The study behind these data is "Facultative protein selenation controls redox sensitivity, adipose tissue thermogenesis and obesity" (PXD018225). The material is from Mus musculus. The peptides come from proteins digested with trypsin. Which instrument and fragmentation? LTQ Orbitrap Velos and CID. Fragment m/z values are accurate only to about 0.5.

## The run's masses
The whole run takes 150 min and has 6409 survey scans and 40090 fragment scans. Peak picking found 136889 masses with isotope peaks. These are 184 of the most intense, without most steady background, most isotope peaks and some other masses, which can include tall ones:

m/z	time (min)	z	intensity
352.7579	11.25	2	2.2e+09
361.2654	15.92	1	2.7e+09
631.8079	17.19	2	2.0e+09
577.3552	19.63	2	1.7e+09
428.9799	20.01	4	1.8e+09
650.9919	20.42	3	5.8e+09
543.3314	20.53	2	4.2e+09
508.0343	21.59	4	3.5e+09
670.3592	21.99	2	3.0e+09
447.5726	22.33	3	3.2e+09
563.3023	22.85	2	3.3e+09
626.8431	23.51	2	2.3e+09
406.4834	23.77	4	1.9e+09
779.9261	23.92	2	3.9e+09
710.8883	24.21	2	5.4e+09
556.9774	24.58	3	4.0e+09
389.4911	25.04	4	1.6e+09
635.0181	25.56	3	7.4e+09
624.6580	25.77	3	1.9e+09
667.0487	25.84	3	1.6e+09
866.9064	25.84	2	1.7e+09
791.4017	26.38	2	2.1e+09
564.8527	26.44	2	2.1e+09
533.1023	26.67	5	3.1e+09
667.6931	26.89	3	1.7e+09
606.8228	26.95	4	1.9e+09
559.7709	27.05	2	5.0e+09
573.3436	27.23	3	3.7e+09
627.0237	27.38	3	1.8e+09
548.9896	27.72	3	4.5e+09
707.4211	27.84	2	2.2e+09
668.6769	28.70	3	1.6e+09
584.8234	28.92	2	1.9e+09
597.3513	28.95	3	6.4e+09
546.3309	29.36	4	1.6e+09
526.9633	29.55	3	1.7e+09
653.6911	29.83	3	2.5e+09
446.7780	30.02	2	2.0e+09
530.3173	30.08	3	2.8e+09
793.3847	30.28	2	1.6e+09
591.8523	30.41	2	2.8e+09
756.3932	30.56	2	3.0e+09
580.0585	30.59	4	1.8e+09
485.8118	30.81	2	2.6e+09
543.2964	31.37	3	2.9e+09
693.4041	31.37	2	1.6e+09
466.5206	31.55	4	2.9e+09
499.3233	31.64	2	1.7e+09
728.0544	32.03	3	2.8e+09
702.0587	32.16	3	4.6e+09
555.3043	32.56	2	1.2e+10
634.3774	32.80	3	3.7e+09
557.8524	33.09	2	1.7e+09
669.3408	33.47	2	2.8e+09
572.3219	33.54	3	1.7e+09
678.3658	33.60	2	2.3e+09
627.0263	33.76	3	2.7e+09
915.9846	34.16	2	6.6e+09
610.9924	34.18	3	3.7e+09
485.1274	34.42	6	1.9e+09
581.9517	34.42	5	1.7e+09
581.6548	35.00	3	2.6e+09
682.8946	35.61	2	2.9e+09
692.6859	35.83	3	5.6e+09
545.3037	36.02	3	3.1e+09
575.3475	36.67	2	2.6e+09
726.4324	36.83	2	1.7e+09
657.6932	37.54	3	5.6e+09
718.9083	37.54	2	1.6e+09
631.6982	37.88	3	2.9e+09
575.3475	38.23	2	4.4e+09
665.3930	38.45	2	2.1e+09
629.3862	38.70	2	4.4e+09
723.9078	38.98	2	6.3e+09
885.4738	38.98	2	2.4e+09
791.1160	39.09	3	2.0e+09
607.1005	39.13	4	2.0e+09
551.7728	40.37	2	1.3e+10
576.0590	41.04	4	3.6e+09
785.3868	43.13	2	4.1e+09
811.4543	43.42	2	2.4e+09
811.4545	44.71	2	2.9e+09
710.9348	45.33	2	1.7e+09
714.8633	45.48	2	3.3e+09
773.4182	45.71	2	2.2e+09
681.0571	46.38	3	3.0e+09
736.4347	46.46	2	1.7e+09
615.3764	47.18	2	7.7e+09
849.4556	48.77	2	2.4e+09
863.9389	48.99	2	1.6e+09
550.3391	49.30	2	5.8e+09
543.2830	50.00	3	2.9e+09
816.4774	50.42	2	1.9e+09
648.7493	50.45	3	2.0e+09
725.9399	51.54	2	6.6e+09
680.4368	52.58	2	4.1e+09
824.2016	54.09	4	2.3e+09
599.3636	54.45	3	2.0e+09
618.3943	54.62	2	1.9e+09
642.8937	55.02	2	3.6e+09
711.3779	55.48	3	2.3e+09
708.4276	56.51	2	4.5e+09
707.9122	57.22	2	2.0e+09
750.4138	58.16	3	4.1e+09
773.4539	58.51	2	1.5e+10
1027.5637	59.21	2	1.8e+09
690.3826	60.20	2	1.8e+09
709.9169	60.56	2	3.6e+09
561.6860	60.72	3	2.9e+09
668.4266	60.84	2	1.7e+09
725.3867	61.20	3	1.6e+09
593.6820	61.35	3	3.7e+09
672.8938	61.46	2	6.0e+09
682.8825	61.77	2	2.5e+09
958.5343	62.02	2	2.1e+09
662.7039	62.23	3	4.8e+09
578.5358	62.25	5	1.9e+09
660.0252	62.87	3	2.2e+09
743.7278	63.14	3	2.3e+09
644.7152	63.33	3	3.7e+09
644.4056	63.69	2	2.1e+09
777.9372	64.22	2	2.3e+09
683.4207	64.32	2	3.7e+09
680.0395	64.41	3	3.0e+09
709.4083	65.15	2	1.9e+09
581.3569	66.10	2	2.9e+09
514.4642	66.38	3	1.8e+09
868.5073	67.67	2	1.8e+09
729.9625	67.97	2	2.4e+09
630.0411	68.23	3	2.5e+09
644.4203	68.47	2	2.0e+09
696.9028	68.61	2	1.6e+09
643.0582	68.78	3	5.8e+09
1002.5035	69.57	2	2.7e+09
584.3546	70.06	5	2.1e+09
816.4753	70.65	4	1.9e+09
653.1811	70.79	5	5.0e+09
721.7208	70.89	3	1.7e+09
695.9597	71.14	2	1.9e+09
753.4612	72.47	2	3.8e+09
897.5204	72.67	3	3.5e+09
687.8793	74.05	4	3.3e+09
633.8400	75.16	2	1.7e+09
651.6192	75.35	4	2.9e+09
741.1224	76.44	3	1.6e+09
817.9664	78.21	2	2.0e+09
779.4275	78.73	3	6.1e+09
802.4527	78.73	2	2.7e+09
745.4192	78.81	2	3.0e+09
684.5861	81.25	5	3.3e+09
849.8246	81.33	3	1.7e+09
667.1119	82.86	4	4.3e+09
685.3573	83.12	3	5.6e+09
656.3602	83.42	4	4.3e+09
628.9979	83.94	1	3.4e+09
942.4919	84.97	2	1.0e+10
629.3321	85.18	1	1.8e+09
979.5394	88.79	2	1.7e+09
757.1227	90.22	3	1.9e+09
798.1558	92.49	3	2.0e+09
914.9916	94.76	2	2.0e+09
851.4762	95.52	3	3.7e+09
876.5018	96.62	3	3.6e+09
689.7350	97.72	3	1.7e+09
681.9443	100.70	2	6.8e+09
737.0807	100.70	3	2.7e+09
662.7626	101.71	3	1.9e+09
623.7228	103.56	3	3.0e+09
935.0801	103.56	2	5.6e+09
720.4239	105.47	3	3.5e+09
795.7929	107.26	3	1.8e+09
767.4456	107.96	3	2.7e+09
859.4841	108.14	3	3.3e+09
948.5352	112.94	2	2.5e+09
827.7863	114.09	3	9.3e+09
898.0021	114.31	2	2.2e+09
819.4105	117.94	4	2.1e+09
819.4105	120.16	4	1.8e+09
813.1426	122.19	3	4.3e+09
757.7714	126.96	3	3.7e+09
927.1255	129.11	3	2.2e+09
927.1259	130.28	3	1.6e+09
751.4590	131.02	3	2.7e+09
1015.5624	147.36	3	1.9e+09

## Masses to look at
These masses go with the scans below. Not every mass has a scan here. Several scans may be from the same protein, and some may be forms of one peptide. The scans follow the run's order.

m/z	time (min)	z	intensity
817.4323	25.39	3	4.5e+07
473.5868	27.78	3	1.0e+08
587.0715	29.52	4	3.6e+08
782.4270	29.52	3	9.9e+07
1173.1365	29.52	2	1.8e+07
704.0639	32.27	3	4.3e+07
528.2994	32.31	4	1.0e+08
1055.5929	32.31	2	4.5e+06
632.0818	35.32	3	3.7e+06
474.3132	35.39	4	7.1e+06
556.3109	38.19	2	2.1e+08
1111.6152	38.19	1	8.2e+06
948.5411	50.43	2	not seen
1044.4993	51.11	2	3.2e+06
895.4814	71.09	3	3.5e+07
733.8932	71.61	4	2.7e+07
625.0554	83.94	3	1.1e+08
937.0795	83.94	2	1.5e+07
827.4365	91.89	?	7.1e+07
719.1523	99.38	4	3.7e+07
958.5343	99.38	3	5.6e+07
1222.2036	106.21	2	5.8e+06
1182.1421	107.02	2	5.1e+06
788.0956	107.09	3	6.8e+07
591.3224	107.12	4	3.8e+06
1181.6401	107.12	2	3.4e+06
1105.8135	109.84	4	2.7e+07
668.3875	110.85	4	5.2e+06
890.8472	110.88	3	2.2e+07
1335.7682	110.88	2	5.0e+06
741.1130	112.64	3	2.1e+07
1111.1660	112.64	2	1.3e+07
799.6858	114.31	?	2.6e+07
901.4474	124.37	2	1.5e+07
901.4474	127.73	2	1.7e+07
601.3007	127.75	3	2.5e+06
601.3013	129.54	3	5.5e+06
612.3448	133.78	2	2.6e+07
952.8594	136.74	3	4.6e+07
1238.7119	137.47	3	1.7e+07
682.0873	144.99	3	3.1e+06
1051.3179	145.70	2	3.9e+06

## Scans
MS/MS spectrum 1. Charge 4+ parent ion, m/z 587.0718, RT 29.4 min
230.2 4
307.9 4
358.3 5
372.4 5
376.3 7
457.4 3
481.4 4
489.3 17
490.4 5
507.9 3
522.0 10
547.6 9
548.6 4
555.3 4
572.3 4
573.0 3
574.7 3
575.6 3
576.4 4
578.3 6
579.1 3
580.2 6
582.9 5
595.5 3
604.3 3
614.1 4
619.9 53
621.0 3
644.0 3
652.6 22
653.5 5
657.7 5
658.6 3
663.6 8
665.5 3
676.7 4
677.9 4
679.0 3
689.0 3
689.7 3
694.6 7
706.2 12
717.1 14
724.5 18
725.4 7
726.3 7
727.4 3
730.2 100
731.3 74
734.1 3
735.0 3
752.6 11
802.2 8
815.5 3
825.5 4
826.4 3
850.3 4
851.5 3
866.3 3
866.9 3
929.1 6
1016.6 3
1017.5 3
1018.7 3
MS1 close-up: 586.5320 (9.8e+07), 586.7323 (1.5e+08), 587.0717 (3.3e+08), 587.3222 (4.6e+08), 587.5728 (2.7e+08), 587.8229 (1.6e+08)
Fragment matches: y1 (376.3), y2 (489.3), y2 isotope (490.4), b6^2 (522.0), y3 (604.3), b10^3 (619.9), y6^2 (652.6), y7^2 (717.1), y8^2 (752.6), y9^2 (802.2)
Shortlist:
1) (tmt)-C(nem)REVAENC(nem)K(tmt)DIK(tmt) - 0.99
Protein: Isocitrate dehydrogenase [NAD] subunit alpha, mitochondrial (Idh3a, Q9D6R2)

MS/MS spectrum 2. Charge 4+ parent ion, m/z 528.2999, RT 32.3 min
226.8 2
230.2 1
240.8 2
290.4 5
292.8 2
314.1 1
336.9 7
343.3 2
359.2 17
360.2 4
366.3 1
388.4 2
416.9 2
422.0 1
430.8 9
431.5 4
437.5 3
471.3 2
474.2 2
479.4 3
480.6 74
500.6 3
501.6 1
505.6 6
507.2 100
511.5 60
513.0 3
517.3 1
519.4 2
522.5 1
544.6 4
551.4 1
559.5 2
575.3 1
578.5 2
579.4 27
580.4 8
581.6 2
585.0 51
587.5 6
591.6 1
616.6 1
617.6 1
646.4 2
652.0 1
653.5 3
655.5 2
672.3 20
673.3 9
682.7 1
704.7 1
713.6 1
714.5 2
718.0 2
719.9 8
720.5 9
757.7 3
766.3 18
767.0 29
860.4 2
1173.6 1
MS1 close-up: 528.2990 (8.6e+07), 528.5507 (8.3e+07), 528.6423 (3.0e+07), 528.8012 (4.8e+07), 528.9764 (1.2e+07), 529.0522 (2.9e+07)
Fragment matches: b3^2 (290.4), y6^2 (336.9), y3 (359.2), y3 isotope (360.2), b7^3 (437.5), b8^3 or b2 (480.6), y11^3 (511.5), y12^3 (544.6), b3 (579.4), b3 isotope (580.4), b11^3 (585.0), y9^2 (653.5), y6 (672.3), y6 isotope (673.3), b8^2 (719.9), y11^2 (766.3)
Shortlist:
1) (tmt)-LHVPEK(tmt)FEPTDPSR - 0.99
Protein: Sodium bicarbonate cotransporter 3 (Slc4a7, Q8BTY2)

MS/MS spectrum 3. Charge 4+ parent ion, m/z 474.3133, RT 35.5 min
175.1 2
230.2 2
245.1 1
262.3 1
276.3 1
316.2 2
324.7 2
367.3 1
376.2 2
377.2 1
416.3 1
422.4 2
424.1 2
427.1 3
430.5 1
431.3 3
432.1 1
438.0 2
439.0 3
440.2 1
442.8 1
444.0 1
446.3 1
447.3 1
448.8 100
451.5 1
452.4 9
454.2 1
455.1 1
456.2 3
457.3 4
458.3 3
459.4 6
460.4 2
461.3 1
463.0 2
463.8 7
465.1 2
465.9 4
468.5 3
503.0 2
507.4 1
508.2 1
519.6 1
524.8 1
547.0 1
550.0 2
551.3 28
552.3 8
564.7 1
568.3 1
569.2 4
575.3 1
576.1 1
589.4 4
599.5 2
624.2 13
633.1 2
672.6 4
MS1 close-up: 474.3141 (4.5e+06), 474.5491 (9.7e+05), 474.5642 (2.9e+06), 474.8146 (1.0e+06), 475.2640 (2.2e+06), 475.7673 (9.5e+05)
Fragment matches: y1 (376.2), y8^3 (448.8), b3 (551.3), b3 isotope (552.3), y7^2 (624.2), y8^2 (672.6)
Shortlist:
1) (tmt)-HALPPGFVLK(tmt)K(tmt) - 0.99
Protein: Zinc finger CCCH domain-containing protein 15 (Zc3h15, Q3TIV5)

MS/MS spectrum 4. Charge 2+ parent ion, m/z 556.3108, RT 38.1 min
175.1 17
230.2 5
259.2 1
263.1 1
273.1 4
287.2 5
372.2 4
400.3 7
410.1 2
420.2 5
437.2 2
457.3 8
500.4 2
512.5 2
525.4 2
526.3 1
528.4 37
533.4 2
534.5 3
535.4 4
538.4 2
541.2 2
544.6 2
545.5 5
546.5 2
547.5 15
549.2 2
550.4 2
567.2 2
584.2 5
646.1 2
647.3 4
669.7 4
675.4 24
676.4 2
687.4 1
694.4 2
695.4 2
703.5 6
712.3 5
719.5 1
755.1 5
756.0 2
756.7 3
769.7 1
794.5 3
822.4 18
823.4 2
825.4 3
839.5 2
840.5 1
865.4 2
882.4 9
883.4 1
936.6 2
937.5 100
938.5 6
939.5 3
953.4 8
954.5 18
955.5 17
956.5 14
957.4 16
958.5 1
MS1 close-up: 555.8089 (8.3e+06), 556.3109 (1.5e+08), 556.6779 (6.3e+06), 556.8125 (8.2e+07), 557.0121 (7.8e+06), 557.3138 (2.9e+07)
Fragment matches: y1 (175.1), y2-NH3 (273.1), b1 (287.2), a2 (372.2), b2 (400.3), y3-NH3 (420.2), b3 (528.4), precursor-H2O^2 (547.5), y4-NH3 (567.2), y4 (584.2), b4 (675.4), b4 isotope (676.4), y5-NH3 (695.4), y5 (712.3), a5 (794.5), b5 (822.4), b5 isotope (823.4), y6 (825.4), b6 (937.5), b6 isotope (938.5)
Shortlist:
1) (tmt)-GIQFFDR - 0.99
Protein: Sodium bicarbonate cotransporter 3 (Slc4a7, Q8BTY2) (or a close relative)

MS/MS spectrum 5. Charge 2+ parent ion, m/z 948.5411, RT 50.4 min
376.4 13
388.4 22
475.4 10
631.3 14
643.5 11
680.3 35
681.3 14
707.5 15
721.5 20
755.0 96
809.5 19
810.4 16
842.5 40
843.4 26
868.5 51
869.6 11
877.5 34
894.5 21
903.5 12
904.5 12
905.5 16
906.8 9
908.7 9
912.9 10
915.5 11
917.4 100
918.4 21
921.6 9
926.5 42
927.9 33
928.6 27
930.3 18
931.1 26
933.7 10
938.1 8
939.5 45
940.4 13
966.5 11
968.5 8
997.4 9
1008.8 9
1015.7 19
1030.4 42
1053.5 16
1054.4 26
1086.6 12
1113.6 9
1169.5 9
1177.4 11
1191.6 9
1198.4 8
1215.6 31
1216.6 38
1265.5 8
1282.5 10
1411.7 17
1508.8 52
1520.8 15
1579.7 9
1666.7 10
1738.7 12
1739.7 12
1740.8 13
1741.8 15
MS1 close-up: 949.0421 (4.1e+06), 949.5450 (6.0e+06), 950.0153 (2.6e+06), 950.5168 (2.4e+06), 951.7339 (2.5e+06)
Fragment matches: y1 (376.4), b2 (388.4), y2 (475.4), y4 (631.3), y12^2 (755.0), y7 (928.6), precursor-H2O^2 (939.5), b7 (968.5), y8 (1015.7), y9 (1086.6), b10 (1265.5), y11 (1411.7), y12 (1508.8), b13 (1520.8), y13 (1579.7)
Shortlist:
1) (tmt)-SAPPC(nem)ASPTVGVVK(tmt) - 0.99
Protein: C2 domain-containing protein 5 (C2cd5, Q7TPS5)

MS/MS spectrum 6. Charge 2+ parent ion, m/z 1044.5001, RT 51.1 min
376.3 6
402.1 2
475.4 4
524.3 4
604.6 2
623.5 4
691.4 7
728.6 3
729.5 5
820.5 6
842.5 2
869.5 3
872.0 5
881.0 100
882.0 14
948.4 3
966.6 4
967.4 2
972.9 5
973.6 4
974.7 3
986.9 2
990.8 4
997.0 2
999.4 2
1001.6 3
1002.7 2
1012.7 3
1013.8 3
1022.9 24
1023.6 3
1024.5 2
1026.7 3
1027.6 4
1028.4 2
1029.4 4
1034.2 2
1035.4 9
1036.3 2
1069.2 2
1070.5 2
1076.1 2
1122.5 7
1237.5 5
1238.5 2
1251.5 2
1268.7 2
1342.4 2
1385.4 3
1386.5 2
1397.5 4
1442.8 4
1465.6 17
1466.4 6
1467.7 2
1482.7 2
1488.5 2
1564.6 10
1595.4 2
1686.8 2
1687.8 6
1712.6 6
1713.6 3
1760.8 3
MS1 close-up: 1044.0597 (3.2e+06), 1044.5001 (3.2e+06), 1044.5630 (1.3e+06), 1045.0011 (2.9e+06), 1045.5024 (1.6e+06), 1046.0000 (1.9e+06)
Fragment matches: y1 (376.3), y2 (475.4), b4 (524.3), b5 (623.5), y4 (691.4), y5 (820.5), y13^2 (881.0), y9 (1237.5), y9 isotope (1238.5), b10-NH3 (1251.5), b11 (1397.5), y10 (1465.6), y10 isotope (1466.4), y11 (1564.6), b14 (1712.6), b14 isotope (1713.6), y13 (1760.8)
Shortlist:
1) C(nem)VPVVC(nem)DSSQESEVK(tmt) - 0.99
Protein: Dehydrogenase/reductase SDR family member 1 (Dhrs1, Q99L04)

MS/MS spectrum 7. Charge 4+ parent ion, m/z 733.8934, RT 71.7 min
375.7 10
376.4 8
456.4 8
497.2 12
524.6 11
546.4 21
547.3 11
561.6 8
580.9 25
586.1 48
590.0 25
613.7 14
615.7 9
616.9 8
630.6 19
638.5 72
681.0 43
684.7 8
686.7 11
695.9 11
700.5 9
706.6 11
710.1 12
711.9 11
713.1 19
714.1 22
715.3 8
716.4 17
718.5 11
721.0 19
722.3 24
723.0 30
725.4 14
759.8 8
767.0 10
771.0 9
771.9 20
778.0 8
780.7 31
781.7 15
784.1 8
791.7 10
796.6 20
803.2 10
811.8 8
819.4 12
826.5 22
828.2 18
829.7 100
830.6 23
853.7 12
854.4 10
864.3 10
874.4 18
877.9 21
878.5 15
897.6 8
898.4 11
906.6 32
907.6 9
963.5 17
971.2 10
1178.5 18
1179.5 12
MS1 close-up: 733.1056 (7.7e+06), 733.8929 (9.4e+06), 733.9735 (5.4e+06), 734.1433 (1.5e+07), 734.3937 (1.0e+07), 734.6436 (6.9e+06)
Fragment matches: b5^2 (375.7), y1 (376.4), y7^2 (524.6), y3 (546.4), b8^2 (561.6), y14^3 (586.1), b9^2 (590.0), y9^2 (630.6), b10^2 (638.5), y10^2 (681.0), y19^3 or y12^2 (780.7), y13^2 (829.7), y14^2 or b15-H2O^2 (877.9), y15^2 (906.6), y16^2 (971.2), b9 (1178.5), b9 isotope (1179.5)
Shortlist:
1) C(nem)DLHRLEEGPPVTTVLTREDGLK(tmt) - 0.99
Protein: Pyruvate dehydrogenase E1 component subunit alpha, somatic form, mitochondrial (Pdha1, P35486)

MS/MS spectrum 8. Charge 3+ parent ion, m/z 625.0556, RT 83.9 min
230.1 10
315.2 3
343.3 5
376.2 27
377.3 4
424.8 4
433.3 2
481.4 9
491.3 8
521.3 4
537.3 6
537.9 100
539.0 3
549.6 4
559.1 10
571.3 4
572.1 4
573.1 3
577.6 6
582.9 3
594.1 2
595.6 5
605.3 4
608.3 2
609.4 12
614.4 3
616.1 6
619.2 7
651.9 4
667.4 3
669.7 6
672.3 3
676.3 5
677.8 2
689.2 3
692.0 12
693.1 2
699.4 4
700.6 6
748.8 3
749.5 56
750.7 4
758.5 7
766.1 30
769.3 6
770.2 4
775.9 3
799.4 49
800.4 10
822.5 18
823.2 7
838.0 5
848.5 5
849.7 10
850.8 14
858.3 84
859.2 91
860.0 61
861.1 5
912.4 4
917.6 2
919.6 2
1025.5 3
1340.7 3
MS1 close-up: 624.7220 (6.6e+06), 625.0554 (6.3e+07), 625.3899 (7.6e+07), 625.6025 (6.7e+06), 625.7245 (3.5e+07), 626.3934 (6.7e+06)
Fragment matches: b1 (343.3), y1 (376.2), y1 isotope (377.3), y3^2 (424.8), y4^2 (481.4), y2 (491.3), y5^2 (537.9), b2 (571.3), y6^2 (595.6), y7^2 (651.9), b7^2 (692.0), b8^2 (749.5), y8^2 (766.1), b4 (799.4), b4 isotope (800.4), y3 (848.5), b5 (912.4), b6 (1025.5)
Shortlist:
1) (tmt)-IC(nem)LDILK(tmt)DK(tmt) - 0.99
Protein: Ubiquitin-conjugating enzyme E2 C (Ube2c, Q9D1C1) (or a close relative)

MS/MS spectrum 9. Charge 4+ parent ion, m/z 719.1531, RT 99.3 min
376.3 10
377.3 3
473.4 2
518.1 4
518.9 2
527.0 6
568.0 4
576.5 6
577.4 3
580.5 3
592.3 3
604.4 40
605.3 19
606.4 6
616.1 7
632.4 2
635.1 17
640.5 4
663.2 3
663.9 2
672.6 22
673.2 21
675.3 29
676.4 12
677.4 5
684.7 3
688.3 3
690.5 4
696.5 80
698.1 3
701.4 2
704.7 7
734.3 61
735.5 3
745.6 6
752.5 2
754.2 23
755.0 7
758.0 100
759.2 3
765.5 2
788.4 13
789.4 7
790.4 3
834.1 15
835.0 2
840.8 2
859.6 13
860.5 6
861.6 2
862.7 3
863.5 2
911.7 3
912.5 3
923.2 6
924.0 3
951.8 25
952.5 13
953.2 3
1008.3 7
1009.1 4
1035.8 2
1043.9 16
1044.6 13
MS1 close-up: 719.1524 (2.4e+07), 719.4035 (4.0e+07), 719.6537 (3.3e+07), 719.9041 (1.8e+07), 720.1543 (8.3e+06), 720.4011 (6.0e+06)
Fragment matches: y1 (376.3), y1 isotope (377.3), y2 (604.4), y2 isotope (605.3), y3 (675.3), y3 isotope (676.4), y12^2 (734.3), b13^2 (754.2), y4 (788.4), y4 isotope (789.4), y5 (859.6), y5 isotope (860.5), b18^2 (951.8), b20^2 (1043.9)
Shortlist:
1) (tmt)-NFYGGNGIVGAQVPLGAGIALAC(nem)K(tmt) - 0.90
Protein: Pyruvate dehydrogenase E1 component subunit alpha, somatic form, mitochondrial (Pdha1, P35486)

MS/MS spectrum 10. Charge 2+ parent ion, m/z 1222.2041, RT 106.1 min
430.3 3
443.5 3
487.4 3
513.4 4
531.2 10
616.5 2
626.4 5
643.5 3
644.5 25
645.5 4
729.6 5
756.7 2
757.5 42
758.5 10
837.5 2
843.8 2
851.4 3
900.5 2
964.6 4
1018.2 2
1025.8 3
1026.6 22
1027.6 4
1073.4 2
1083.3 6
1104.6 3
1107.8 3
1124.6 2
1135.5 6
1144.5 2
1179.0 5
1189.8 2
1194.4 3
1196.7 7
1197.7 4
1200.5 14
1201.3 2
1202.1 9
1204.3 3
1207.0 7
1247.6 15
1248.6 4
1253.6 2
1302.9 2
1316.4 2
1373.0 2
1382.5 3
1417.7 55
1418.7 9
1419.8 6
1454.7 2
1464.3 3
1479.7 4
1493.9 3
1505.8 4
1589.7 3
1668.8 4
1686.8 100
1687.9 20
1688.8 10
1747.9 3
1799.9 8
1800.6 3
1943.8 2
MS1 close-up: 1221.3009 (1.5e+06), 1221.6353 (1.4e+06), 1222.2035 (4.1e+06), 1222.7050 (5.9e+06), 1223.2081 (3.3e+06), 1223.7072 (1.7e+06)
Fragment matches: b2 (430.3), b3-H2O (513.4), b3 (531.2), a4 (616.5), b4-H2O (626.4), b4 (644.5), b4 isotope (645.5), a5 (729.6), b5 (757.5), b5 isotope (758.5), b6-NH3 (837.5), y6 (851.4), y16^2 (900.5), y7 (964.6), b8 (1026.6), b8 isotope (1027.6), b10 (1196.7), b10 isotope (1197.7), y10 (1247.6), y10 isotope (1248.6), b11 (1253.6), y12 (1417.7), y12 isotope (1418.7), b13 (1479.7), y14 (1589.7), y15-H2O (1668.8), y15 (1686.8), y15 isotope (1687.9), y16 (1799.9)
Shortlist:
1) (tmt)-TVTLIPGDGIGPEISASVMK(tmt) - 0.99
Protein: Isocitrate dehydrogenase [NAD] subunit alpha, mitochondrial (Idh3a, Q9D6R2)

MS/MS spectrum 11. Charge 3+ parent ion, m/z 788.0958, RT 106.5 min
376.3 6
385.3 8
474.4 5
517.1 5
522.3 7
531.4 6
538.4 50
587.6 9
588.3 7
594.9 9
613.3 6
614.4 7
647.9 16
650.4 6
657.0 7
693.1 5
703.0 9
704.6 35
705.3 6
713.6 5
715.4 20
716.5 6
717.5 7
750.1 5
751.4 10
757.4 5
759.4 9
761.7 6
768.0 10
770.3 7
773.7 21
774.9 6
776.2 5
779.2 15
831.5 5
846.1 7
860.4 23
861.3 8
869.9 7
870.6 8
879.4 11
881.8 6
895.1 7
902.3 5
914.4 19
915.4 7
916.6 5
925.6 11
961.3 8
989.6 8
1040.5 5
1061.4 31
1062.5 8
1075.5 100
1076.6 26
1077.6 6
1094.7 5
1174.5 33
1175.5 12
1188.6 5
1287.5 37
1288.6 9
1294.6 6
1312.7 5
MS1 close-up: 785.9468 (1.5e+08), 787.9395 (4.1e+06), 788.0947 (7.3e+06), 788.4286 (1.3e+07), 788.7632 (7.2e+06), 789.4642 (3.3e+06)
Fragment matches: y3 (385.3), y4 (522.3), y9^2 (538.4), y10^2 (594.9), y5 (650.4), y6 (751.4), y7 (879.4), b5 (914.4), b5 isotope (915.4), b14^2 (989.6), b6 (1061.4), b6 isotope (1062.5), y9 (1075.5), y9 isotope (1076.6), b16^2 (1094.7), b7 (1174.5), b7 isotope (1175.5), y10 (1188.6), b8 (1287.5), b8 isotope (1288.6)
Shortlist:
1) (tmt)-MIPC(nem)DFLIPVQTQHPIR - 0.99
Protein: Glucose-6-phosphate isomerase (Gpi, P06745)

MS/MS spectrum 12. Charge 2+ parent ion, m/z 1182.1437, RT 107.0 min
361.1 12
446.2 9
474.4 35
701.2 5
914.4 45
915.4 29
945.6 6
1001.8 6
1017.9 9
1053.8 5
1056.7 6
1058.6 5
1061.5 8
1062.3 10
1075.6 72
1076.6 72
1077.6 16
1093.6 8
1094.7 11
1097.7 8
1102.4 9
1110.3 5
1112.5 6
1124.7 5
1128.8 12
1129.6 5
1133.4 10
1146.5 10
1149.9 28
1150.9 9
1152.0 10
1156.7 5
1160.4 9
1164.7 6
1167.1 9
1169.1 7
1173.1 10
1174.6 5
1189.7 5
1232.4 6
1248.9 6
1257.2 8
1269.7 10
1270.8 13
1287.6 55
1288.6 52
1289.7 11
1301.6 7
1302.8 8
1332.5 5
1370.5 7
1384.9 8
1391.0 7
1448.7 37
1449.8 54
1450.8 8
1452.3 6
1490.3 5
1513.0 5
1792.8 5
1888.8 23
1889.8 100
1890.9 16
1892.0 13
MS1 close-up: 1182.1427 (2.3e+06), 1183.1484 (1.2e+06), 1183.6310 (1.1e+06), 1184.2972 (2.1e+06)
Fragment matches: b1 (361.1), a2 (446.2), b2 (474.4), b5 (914.4), b5 isotope (915.4), y9-NH3 (1058.6), b6 (1061.5), y9 (1075.6), b16^2 (1094.7), a7 (1146.5), b7-H2O (1156.7), b7 (1174.6), b8-H2O (1269.7), b8 (1287.6), b8 isotope (1288.6), y11 (1301.6), y12 (1448.7), y15 (1888.8)
Shortlist:
1) (tmt)-MIPC(nem)DFLIPVQTQHPIR with an M+1 precursor - 0.90
2) (tmt)-MIPC(nem)DFLIPVQTQ(deam)HPIR - 0.05
3) (tmt)-MIPC(nem)DFLIPVQ(deam)TQHPIR - 0.05
Either deamidation, or the instrument picked a heavier isotope.
Protein: Glucose-6-phosphate isomerase (Gpi, P06745)

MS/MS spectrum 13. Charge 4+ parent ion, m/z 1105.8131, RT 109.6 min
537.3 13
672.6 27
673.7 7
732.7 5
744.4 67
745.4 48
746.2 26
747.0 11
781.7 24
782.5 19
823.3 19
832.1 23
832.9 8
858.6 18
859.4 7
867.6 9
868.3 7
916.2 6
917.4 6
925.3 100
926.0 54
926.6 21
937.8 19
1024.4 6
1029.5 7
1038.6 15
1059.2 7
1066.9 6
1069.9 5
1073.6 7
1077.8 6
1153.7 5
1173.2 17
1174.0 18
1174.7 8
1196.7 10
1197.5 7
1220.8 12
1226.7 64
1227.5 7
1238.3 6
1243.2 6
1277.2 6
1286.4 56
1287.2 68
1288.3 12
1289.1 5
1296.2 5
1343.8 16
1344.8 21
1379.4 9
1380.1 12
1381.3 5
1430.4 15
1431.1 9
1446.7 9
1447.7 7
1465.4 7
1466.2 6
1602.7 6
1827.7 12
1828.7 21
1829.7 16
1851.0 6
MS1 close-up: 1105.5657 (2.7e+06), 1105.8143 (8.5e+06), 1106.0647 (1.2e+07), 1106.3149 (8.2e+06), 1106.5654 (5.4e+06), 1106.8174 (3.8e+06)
Fragment matches: b5^2 (537.3), y6 (744.4), b13^2 (925.3), b15^2 (1038.6), y18-H2O^2 (1066.9), b5 (1073.6), y20^2 (1173.2), y10 (1196.7), y10 isotope (1197.5), b29^3 (1226.7), y22-H2O^2 (1277.2), y22^2 (1286.4), y23^2 (1343.8), b8 (1344.8), y24^2 (1379.4), y12 (1446.7), y12 isotope (1447.7), y26^2 (1465.4)
Shortlist:
1) (tmt)-K(tmt)EIEDAAQ(deam)FATADPEPPLEELGYHIYSSDPPFEVR - 0.20
2) (tmt)-K(tmt)EIEDAAQFATADPEPPLEELGYHIYSSDPPFEVR with an M+1 precursor - 0.20
Protein: Pyruvate dehydrogenase E1 component subunit alpha, somatic form, mitochondrial (Pdha1, P35486), if the peptide is right

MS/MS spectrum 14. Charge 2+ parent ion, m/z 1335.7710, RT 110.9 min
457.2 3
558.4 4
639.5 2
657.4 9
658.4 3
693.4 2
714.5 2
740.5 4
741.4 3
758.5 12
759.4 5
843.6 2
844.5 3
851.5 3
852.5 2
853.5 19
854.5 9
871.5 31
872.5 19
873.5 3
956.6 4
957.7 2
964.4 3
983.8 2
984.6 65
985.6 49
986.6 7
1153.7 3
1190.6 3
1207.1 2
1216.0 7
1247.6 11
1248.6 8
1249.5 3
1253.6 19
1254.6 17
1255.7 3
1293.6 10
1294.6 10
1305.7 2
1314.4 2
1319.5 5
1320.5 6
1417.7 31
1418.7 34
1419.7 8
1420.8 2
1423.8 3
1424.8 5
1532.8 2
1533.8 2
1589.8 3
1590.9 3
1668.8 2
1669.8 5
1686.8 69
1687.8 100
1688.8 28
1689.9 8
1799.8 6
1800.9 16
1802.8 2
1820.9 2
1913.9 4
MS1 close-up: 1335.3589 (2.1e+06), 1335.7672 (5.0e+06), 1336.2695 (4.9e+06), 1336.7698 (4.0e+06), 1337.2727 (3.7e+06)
Relative to scan 10, this peptide measures about 227.13 Da heavier. Shared peaks include scan 10's y6, y7, y10, y12, y14, y15 and y16. Moved by the same mass: that scan's b2 to 657.4 (b4 here), b3 to 758.5 (b5 here), b4 to 871.5 (b6 here), b5 to 984.6 (b7 here), b8 to 1253.6 (b10 here).
Fragment matches: b2 (457.2), b3 (558.4), b4 (657.4), b4 isotope (658.4), y4 (693.4), b5-H2O (740.5), b5 (758.5), b5 isotope (759.4), a6 (843.6), y6 (851.5), b6-H2O (853.5), b6 (871.5), b6 isotope (872.5), a7 (956.6), y7 (964.4), b7 (984.6), b7 isotope (985.6), y9 (1190.6), y10 (1247.6), y10 isotope (1248.6), b10 (1253.6), b10 isotope (1254.6), b11-NH3 (1293.6), y12 (1417.7), y12 isotope (1418.7), b12 (1423.8), y13 (1532.8), y13 isotope (1533.8), y14 (1589.8), y14 isotope (1590.9), y15-H2O (1668.8), y15-NH3 (1669.8), y15 (1686.8), y16 (1799.8)
Shortlist:
1) (tmt)-VQTVTLIPGDGIGPEISASVMK(tmt) - 0.99
Protein: Isocitrate dehydrogenase [NAD] subunit alpha, mitochondrial (Idh3a, Q9D6R2)

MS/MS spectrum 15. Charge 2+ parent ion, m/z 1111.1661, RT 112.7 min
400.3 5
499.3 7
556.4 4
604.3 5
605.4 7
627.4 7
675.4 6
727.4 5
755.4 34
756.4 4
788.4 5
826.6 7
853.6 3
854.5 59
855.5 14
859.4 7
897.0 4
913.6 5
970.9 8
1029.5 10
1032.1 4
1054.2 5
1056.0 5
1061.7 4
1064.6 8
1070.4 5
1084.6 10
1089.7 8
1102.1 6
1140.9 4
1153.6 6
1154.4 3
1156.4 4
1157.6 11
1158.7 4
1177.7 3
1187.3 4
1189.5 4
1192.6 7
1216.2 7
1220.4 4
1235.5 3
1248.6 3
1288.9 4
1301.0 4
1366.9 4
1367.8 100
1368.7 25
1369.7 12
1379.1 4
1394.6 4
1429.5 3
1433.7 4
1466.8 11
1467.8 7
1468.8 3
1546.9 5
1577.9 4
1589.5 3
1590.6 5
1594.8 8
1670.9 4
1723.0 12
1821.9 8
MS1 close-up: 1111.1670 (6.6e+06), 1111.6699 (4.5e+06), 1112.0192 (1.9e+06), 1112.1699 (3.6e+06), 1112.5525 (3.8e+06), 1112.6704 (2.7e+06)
Relative to scan 9, the neutral mass is about 652.27 Da lighter. Shared peaks include that scan's y2, y3, y4 and y5.
Fragment matches: b2 (400.3), b3 (499.3), b4 (556.4), y2 (604.3), b5 (627.4), y3 (675.4), a6 (727.4), b6 (755.4), b6 isotope (756.4), y4 (788.4), a7 (826.6), b7 (854.5), b7 isotope (855.5), y5 (859.4), y7 (1029.5), b9 (1064.6), precursor-H2O^2 (1102.1), y9 (1157.6), y9 isotope (1158.7), b11 (1192.6), y11 (1367.8), y11 isotope (1368.7), b14 (1433.7), y12 (1466.8), y12 isotope (1467.8), b15 (1546.9), y13-NH3 (1577.9), y13 (1594.8), y15 (1723.0), y16 (1821.9)
Shortlist:
1) (tmt)-GIVGAQVPLGAGIALAC(nem)K(tmt) - 0.99
Protein: Pyruvate dehydrogenase E1 component subunit alpha, somatic form, mitochondrial (Pdha1, P35486)

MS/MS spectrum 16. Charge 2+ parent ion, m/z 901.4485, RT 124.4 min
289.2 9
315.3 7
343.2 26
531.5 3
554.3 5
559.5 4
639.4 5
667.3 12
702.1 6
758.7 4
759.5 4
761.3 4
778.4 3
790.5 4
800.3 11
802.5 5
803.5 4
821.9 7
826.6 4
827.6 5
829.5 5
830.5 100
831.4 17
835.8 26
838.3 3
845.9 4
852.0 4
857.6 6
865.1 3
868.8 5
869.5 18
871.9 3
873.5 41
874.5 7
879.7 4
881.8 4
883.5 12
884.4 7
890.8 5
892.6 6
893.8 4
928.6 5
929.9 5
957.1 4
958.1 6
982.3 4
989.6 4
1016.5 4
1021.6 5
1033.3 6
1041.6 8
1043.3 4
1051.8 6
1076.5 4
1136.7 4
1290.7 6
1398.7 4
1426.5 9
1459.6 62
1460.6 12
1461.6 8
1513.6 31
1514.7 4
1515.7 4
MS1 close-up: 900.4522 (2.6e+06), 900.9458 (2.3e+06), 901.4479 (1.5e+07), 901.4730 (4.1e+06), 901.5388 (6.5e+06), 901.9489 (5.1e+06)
Fragment matches: y2 (289.2), a1 (315.3), b1 (343.2), y5 (761.3), precursor-H2O^2 (892.6), b5 (928.6), y7 (1021.6), b6 (1041.6), b8 (1398.7), y10 (1459.6), y10 isotope (1460.6), b9 (1513.6), b9 isotope (1514.7)
Shortlist:
1) (tmt)-LPC(nem)IFIC(nem)EN(deam)NR - 0.98
Protein: Pyruvate dehydrogenase E1 component subunit alpha, somatic form, mitochondrial (Pdha1, P35486)

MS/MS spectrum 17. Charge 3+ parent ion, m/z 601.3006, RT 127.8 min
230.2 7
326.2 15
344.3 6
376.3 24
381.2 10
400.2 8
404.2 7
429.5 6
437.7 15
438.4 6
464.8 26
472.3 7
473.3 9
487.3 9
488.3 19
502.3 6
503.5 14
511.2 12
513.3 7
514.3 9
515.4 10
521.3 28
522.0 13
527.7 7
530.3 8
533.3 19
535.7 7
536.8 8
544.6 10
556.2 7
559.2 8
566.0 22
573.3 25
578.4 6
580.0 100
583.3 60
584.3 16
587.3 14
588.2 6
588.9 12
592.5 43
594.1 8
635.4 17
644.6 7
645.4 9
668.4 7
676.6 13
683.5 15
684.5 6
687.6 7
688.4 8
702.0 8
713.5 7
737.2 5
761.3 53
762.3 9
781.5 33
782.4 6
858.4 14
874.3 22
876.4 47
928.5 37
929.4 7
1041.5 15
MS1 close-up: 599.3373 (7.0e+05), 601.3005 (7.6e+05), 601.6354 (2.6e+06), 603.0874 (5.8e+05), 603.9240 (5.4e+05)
Same neutral mass as scan 16, at another charge, but 3 min later. A modification may sit on another residue here, which would move the fragments between the two sites. Recurring here: scan 16's b5, b6 and y5.
Fragment matches: y5^2 (381.2), y3 (404.2), y6^2 (437.7), b5^2 (464.8), y7-H2O^2 (502.3), y7^2 (511.2), b6^2 (521.3), y4 (533.3), b7^2 (635.4), b3 (668.4), y5 (761.3), y5 isotope (762.3), b4 (781.5), b4 isotope (782.4), y6 (874.3), b5 (928.5), b5 isotope (929.4), b6 (1041.5)
Shortlist:
1) (tmt)-LPC(nem)IFIC(nem)ENN(deam)R - 0.85
2) (tmt)-LPC(nem)IFIC(nem)EN(deam)NR - 0.10
Positional isomers that this scan does not fully resolve.
Protein: Pyruvate dehydrogenase E1 component subunit alpha, somatic form, mitochondrial (Pdha1, P35486)

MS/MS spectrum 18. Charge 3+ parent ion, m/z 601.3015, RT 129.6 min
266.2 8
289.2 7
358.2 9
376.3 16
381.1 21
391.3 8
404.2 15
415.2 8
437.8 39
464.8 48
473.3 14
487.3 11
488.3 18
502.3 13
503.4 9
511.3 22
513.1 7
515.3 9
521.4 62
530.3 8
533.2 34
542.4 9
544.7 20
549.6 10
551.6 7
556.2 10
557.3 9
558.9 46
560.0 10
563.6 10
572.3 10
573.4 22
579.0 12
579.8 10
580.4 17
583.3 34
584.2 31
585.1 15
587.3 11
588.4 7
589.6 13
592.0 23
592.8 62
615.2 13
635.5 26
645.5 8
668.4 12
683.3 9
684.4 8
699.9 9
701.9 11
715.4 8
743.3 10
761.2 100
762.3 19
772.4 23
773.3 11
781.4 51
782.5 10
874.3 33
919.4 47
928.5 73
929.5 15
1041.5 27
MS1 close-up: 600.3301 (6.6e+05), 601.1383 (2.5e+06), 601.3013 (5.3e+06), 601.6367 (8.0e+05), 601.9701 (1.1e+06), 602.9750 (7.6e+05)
Same neutral mass as scan 16, at another charge, but 5 min later. Shared peaks include that scan's b5, b6, y2 and y5.
Fragment matches: y2 (289.2), y5^2 (381.1), b4^2 (391.3), y3 (404.2), y6^2 (437.8), b5^2 (464.8), y7^2 (511.3), b6^2 (521.4), y4 (533.2), b7^2 (635.5), b3 (668.4), b8^2 (699.9), y5 (761.2), y5 isotope (762.3), b4 (781.4), b4 isotope (782.5), y6 (874.3), b5 (928.5), b5 isotope (929.5), b6 (1041.5)
Shortlist:
1) (tmt)-LPC(nem)IFIC(nem)EN(deam)NR - 0.55
2) (tmt)-LPC(nem)IFIC(nem)ENN(deam)R - 0.45
Positional isomers that this scan does not fully resolve.
Protein: Pyruvate dehydrogenase E1 component subunit alpha, somatic form, mitochondrial (Pdha1, P35486)

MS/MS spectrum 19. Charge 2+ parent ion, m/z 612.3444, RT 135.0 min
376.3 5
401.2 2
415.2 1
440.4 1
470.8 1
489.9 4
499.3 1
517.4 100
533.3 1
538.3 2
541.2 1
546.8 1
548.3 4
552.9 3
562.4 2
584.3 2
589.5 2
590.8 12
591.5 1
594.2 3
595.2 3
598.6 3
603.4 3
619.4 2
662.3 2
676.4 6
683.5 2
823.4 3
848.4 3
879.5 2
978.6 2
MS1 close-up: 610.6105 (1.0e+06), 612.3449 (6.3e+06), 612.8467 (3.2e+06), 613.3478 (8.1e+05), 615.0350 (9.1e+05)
Fragment matches: b3 (548.3), precursor-H2O^2 (603.4), b4 (619.4), y6 (676.4), b6 (879.5)
Shortlist:
1) (tmt)-GM(ox)NALFGLR - 0.70
Protein: C2 domain-containing protein 5 (C2cd5, Q7TPS5), if the peptide is right

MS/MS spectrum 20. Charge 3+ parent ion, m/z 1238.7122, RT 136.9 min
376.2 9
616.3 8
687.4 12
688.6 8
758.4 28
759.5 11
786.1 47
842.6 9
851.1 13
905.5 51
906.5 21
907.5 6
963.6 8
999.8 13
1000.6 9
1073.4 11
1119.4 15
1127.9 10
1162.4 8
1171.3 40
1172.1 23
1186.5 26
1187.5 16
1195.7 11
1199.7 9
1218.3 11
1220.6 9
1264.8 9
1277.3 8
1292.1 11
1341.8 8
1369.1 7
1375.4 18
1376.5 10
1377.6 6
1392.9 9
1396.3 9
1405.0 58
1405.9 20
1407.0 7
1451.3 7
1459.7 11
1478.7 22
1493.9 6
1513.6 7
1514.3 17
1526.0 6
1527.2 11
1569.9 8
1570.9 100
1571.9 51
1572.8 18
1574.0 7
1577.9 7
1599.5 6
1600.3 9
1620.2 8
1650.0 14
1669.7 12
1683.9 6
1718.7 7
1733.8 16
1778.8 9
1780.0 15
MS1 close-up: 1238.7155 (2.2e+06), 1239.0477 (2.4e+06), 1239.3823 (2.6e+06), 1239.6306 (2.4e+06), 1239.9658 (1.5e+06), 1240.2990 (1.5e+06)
Fragment matches: y1 (376.2), b4 (616.3), b5 (687.4), b6 (758.4), b6 isotope (759.5), y10^2 (786.1), b15^2 (851.1), b7 (905.5), b7 isotope (906.5), y13^2 (963.6), b9 (1073.4), y16^2 (1127.9), y22^2 (1405.0), b13 (1459.7), y23^2 (1478.7), y24^2 (1514.3), y10 (1570.9), y10 isotope (1571.9), y26^2 (1600.3), b27^2 (1620.2), b28^2 (1669.7)
Shortlist:
1) (tmt)-ADVTAAFPALGTDQISELIPGK(tmt)EELNVVK(tmt) with an M+1 precursor - 0.50
2) (tmt)-ADVTAAFPALGTDQ(deam)ISELIPGK(tmt)EELNVVK(tmt) - 0.40
3) (tmt)-ADVTAAFPALGTDQISELIPGK(tmt)EELN(deam)VVK(tmt) - 0.05
Either deamidation, or the instrument picked a heavier isotope.
Protein: Eukaryotic translation initiation factor 2D (Eif2d, Q61211)

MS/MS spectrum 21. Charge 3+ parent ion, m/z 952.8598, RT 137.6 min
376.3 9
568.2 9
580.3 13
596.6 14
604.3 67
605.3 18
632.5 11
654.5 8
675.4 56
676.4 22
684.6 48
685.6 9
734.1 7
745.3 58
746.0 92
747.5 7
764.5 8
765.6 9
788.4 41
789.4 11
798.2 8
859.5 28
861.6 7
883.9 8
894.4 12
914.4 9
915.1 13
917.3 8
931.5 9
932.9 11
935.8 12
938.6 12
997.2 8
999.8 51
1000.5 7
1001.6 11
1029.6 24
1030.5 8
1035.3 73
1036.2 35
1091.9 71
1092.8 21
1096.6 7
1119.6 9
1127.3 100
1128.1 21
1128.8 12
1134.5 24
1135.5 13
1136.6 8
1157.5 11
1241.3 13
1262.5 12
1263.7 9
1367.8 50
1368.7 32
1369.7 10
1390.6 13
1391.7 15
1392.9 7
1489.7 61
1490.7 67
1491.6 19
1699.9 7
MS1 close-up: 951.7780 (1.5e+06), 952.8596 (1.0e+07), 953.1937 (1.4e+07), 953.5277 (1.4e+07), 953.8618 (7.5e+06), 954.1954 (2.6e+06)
Fragment matches: y1 (376.3), y2 (604.3), y2 isotope (605.3), b3 (654.5), y3 (675.4), y3 isotope (676.4), y11^2 (684.6), y12^2 (734.1), b13^2 (745.3), y4 (788.4), y4 isotope (789.4), y13^2 (798.2), y5 (859.5), b17^2 (914.4), b19^2 (999.8), y7 (1029.6), y7 isotope (1030.5), b20^2 (1035.3), b21^2 (1091.9), b22^2 (1127.3), b9 (1134.5), b9 isotope (1135.5), b23^2 (1241.3), b11 (1262.5), b11 isotope (1263.7), y11 (1367.8), y11 isotope (1368.7), b12 (1390.6), b13 (1489.7), b13 isotope (1490.7), b15 (1699.9)
Shortlist:
1) (tmt)-NFYGGN(-nh3)GIVGAQVPLGAGIALAC(nem)K(tmt) - 0.40
2) (tmt)-N(-nh3)FYGGNGIVGAQVPLGAGIALAC(nem)K(tmt) - 0.25
Positional isomers that this scan does not fully resolve.
Protein: Pyruvate dehydrogenase E1 component subunit alpha, somatic form, mitochondrial (Pdha1, P35486), if the peptide is right

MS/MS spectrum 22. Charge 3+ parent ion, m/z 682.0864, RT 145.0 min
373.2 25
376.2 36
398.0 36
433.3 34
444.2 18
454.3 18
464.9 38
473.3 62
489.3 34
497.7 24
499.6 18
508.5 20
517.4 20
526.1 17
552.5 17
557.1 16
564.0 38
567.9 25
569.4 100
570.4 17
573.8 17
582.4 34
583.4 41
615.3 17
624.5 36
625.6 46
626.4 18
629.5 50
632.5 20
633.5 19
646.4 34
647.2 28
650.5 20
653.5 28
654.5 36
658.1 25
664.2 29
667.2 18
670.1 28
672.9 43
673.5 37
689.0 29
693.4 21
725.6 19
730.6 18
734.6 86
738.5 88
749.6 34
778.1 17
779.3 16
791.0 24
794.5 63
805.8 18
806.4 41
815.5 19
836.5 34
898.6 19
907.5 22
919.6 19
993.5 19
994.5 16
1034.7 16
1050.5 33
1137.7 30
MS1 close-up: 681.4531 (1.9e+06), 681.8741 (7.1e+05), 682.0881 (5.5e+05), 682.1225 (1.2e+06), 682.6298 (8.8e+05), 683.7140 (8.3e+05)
Fragment matches: y3 (373.2), y4-H2O or b7^2 (454.3), b9-H2O^2 (508.5), b9^2 (517.4), y5 (569.4), y5 isotope (570.4), b10^2 (573.8), b4 (582.4), b11^2 (624.5), y6-H2O (650.5), b12^2 (689.0), b13^2 (738.5), b14-H2O^2 (778.1), b6 (794.5), b15^2 (836.5), y8 (898.6), b7 (907.5), y11 (1137.7)
Shortlist:
1) (tmt)-LAPAVLLS(-h2o)GLTEVPVPTR - 0.25
2) (tmt)-LAPAVLLSGLTE(-h2o)VPVPTR - 0.05
Positional isomers that this scan does not fully resolve.
Protein: Sodium bicarbonate cotransporter 3 (Slc4a7, Q8BTY2), if the peptide is right

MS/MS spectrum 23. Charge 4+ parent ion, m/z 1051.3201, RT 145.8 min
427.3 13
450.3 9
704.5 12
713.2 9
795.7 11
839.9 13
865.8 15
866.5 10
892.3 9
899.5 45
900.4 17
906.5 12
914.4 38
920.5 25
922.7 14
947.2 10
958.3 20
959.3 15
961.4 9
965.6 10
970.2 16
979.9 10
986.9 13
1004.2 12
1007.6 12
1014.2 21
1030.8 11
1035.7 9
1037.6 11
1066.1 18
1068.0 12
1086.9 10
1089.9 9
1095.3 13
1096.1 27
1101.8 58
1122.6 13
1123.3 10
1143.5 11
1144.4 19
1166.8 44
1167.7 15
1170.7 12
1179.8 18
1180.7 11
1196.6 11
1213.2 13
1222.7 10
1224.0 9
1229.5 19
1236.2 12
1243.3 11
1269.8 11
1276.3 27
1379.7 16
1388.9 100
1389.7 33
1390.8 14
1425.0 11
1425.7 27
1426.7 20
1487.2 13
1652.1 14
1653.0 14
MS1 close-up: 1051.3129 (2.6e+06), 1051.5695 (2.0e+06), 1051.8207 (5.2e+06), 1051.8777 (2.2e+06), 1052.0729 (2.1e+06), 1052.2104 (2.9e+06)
Fragment matches: y5^2 (450.3), y5 (899.5), y5 isotope (900.4), b16^2 (958.3), b8 (965.6), b18^2 (1066.1), y16^2 (1086.9), y17^2 (1144.4), b20^2 (1166.8), y18^2 (1179.8), y9 (1229.5), y19^2 (1236.2), b22-H2O^2 (1379.7), b22^2 (1388.9), y11 (1425.7), y11 isotope (1426.7), b24^2 (1487.2), b28^2 (1652.1)
Shortlist:
1) (tmt)-LGLPIGQGGFGC(nem)IYLADTNSSK(tmt)PVGSDAPC(nem)VVK(tmt) with an M+1 precursor - 0.90
Protein: Serine/threonine-protein kinase VRK1 (Vrk1, Q80X41)

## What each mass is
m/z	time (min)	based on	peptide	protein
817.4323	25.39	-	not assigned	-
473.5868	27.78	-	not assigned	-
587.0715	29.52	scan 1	(tmt)-C(nem)REVAENC(nem)K(tmt)DIK(tmt)	Idh3a
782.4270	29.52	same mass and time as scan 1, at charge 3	(tmt)-C(nem)REVAENC(nem)K(tmt)DIK(tmt)	Idh3a
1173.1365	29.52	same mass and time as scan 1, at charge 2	(tmt)-C(nem)REVAENC(nem)K(tmt)DIK(tmt)	Idh3a
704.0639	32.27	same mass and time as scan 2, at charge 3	(tmt)-LHVPEK(tmt)FEPTDPSR	Slc4a7
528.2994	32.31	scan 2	(tmt)-LHVPEK(tmt)FEPTDPSR	Slc4a7
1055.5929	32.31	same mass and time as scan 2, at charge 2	(tmt)-LHVPEK(tmt)FEPTDPSR	Slc4a7
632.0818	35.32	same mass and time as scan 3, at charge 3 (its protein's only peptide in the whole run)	(tmt)-HALPPGFVLK(tmt)K(tmt)	Zc3h15 (rests on one peptide)
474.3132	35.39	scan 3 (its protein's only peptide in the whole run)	(tmt)-HALPPGFVLK(tmt)K(tmt)	Zc3h15 (rests on one peptide)
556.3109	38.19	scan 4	(tmt)-GIQFFDR	Slc4a7 (or a close relative)
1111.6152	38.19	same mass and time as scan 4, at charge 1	(tmt)-GIQFFDR	Slc4a7 (or a close relative)
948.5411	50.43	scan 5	(tmt)-SAPPC(nem)ASPTVGVVK(tmt)	C2cd5
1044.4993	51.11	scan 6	C(nem)VPVVC(nem)DSSQESEVK(tmt)	Dhrs1
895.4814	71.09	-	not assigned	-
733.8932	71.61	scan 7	C(nem)DLHRLEEGPPVTTVLTREDGLK(tmt)	Pdha1
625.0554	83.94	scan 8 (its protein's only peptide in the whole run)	(tmt)-IC(nem)LDILK(tmt)DK(tmt)	Ube2c (or a close relative) (rests on one peptide)
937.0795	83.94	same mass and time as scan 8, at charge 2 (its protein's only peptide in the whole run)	(tmt)-IC(nem)LDILK(tmt)DK(tmt)	Ube2c (or a close relative) (rests on one peptide)
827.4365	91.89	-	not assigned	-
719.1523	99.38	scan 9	(tmt)-NFYGGNGIVGAQVPLGAGIALAC(nem)K(tmt)	Pdha1
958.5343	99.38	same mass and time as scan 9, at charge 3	(tmt)-NFYGGNGIVGAQVPLGAGIALAC(nem)K(tmt)	Pdha1
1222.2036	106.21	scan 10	(tmt)-TVTLIPGDGIGPEISASVMK(tmt)	Idh3a
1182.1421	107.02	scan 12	(tmt)-MIPC(nem)DFLIPVQTQHPIR with an M+1 precursor	Gpi
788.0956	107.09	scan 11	(tmt)-MIPC(nem)DFLIPVQTQHPIR	Gpi
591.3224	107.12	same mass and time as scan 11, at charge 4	(tmt)-MIPC(nem)DFLIPVQTQHPIR	Gpi
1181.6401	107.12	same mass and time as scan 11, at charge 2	(tmt)-MIPC(nem)DFLIPVQTQHPIR	Gpi
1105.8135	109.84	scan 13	(tmt)-K(tmt)EIEDAAQ(deam)FATADPEPPLEELGYHIYSSDPPFEVR (only a guess)	Pdha1, if the peptide is right
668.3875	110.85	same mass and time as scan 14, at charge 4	(tmt)-VQTVTLIPGDGIGPEISASVMK(tmt)	Idh3a
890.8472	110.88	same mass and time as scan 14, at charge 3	(tmt)-VQTVTLIPGDGIGPEISASVMK(tmt)	Idh3a
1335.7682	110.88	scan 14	(tmt)-VQTVTLIPGDGIGPEISASVMK(tmt)	Idh3a
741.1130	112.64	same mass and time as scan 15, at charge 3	(tmt)-GIVGAQVPLGAGIALAC(nem)K(tmt)	Pdha1
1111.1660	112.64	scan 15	(tmt)-GIVGAQVPLGAGIALAC(nem)K(tmt)	Pdha1
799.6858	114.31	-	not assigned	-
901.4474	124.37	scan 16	(tmt)-LPC(nem)IFIC(nem)EN(deam)NR	Pdha1
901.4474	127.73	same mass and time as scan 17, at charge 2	(tmt)-LPC(nem)IFIC(nem)ENN(deam)R (site uncertain)	Pdha1
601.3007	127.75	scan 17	(tmt)-LPC(nem)IFIC(nem)ENN(deam)R (site uncertain)	Pdha1
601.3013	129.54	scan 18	(tmt)-LPC(nem)IFIC(nem)EN(deam)NR (site uncertain)	Pdha1
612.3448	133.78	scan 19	(tmt)-GM(ox)NALFGLR (uncertain)	C2cd5, if the peptide is right
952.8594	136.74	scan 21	(tmt)-NFYGGN(-nh3)GIVGAQVPLGAGIALAC(nem)K(tmt) (only a guess)	Pdha1, if the peptide is right
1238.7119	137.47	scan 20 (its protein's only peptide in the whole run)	(tmt)-ADVTAAFPALGTDQISELIPGK(tmt)EELNVVK(tmt) with an M+1 precursor (uncertain)	Eif2d (rests on one peptide)
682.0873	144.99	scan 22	(tmt)-LAPAVLLS(-h2o)GLTEVPVPTR (only a guess)	Slc4a7, if the peptide is right
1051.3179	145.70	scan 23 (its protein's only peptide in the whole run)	(tmt)-LGLPIGQGGFGC(nem)IYLADTNSSK(tmt)PVGSDAPC(nem)VVK(tmt) with an M+1 precursor	Vrk1 (rests on one peptide)

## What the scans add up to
- Scans 1, 10 and 14: 3 peptides of Isocitrate dehydrogenase [NAD] subunit alpha, mitochondrial (Idh3a, Q9D6R2). These scans cover residues 31-52 and 215-226 of its 366 residues.
- Scans 2 and 4: 2 peptides of Sodium bicarbonate cotransporter 3 (Slc4a7, Q8BTY2). These scans cover residues 753-766 and 835-841 of its 1034 residues. 1 of the peptides could also come from a close relative. Scan 22 may belong here too.
- Scans 7, 9, 15, 16, 17 and 18: 4 peptides of Pyruvate dehydrogenase E1 component subunit alpha, somatic form, mitochondrial (Pdha1, P35486). These scans cover residues 41-63, 159-182 and 216-226 of its 390 residues. Scans 13 and 21 may belong here too.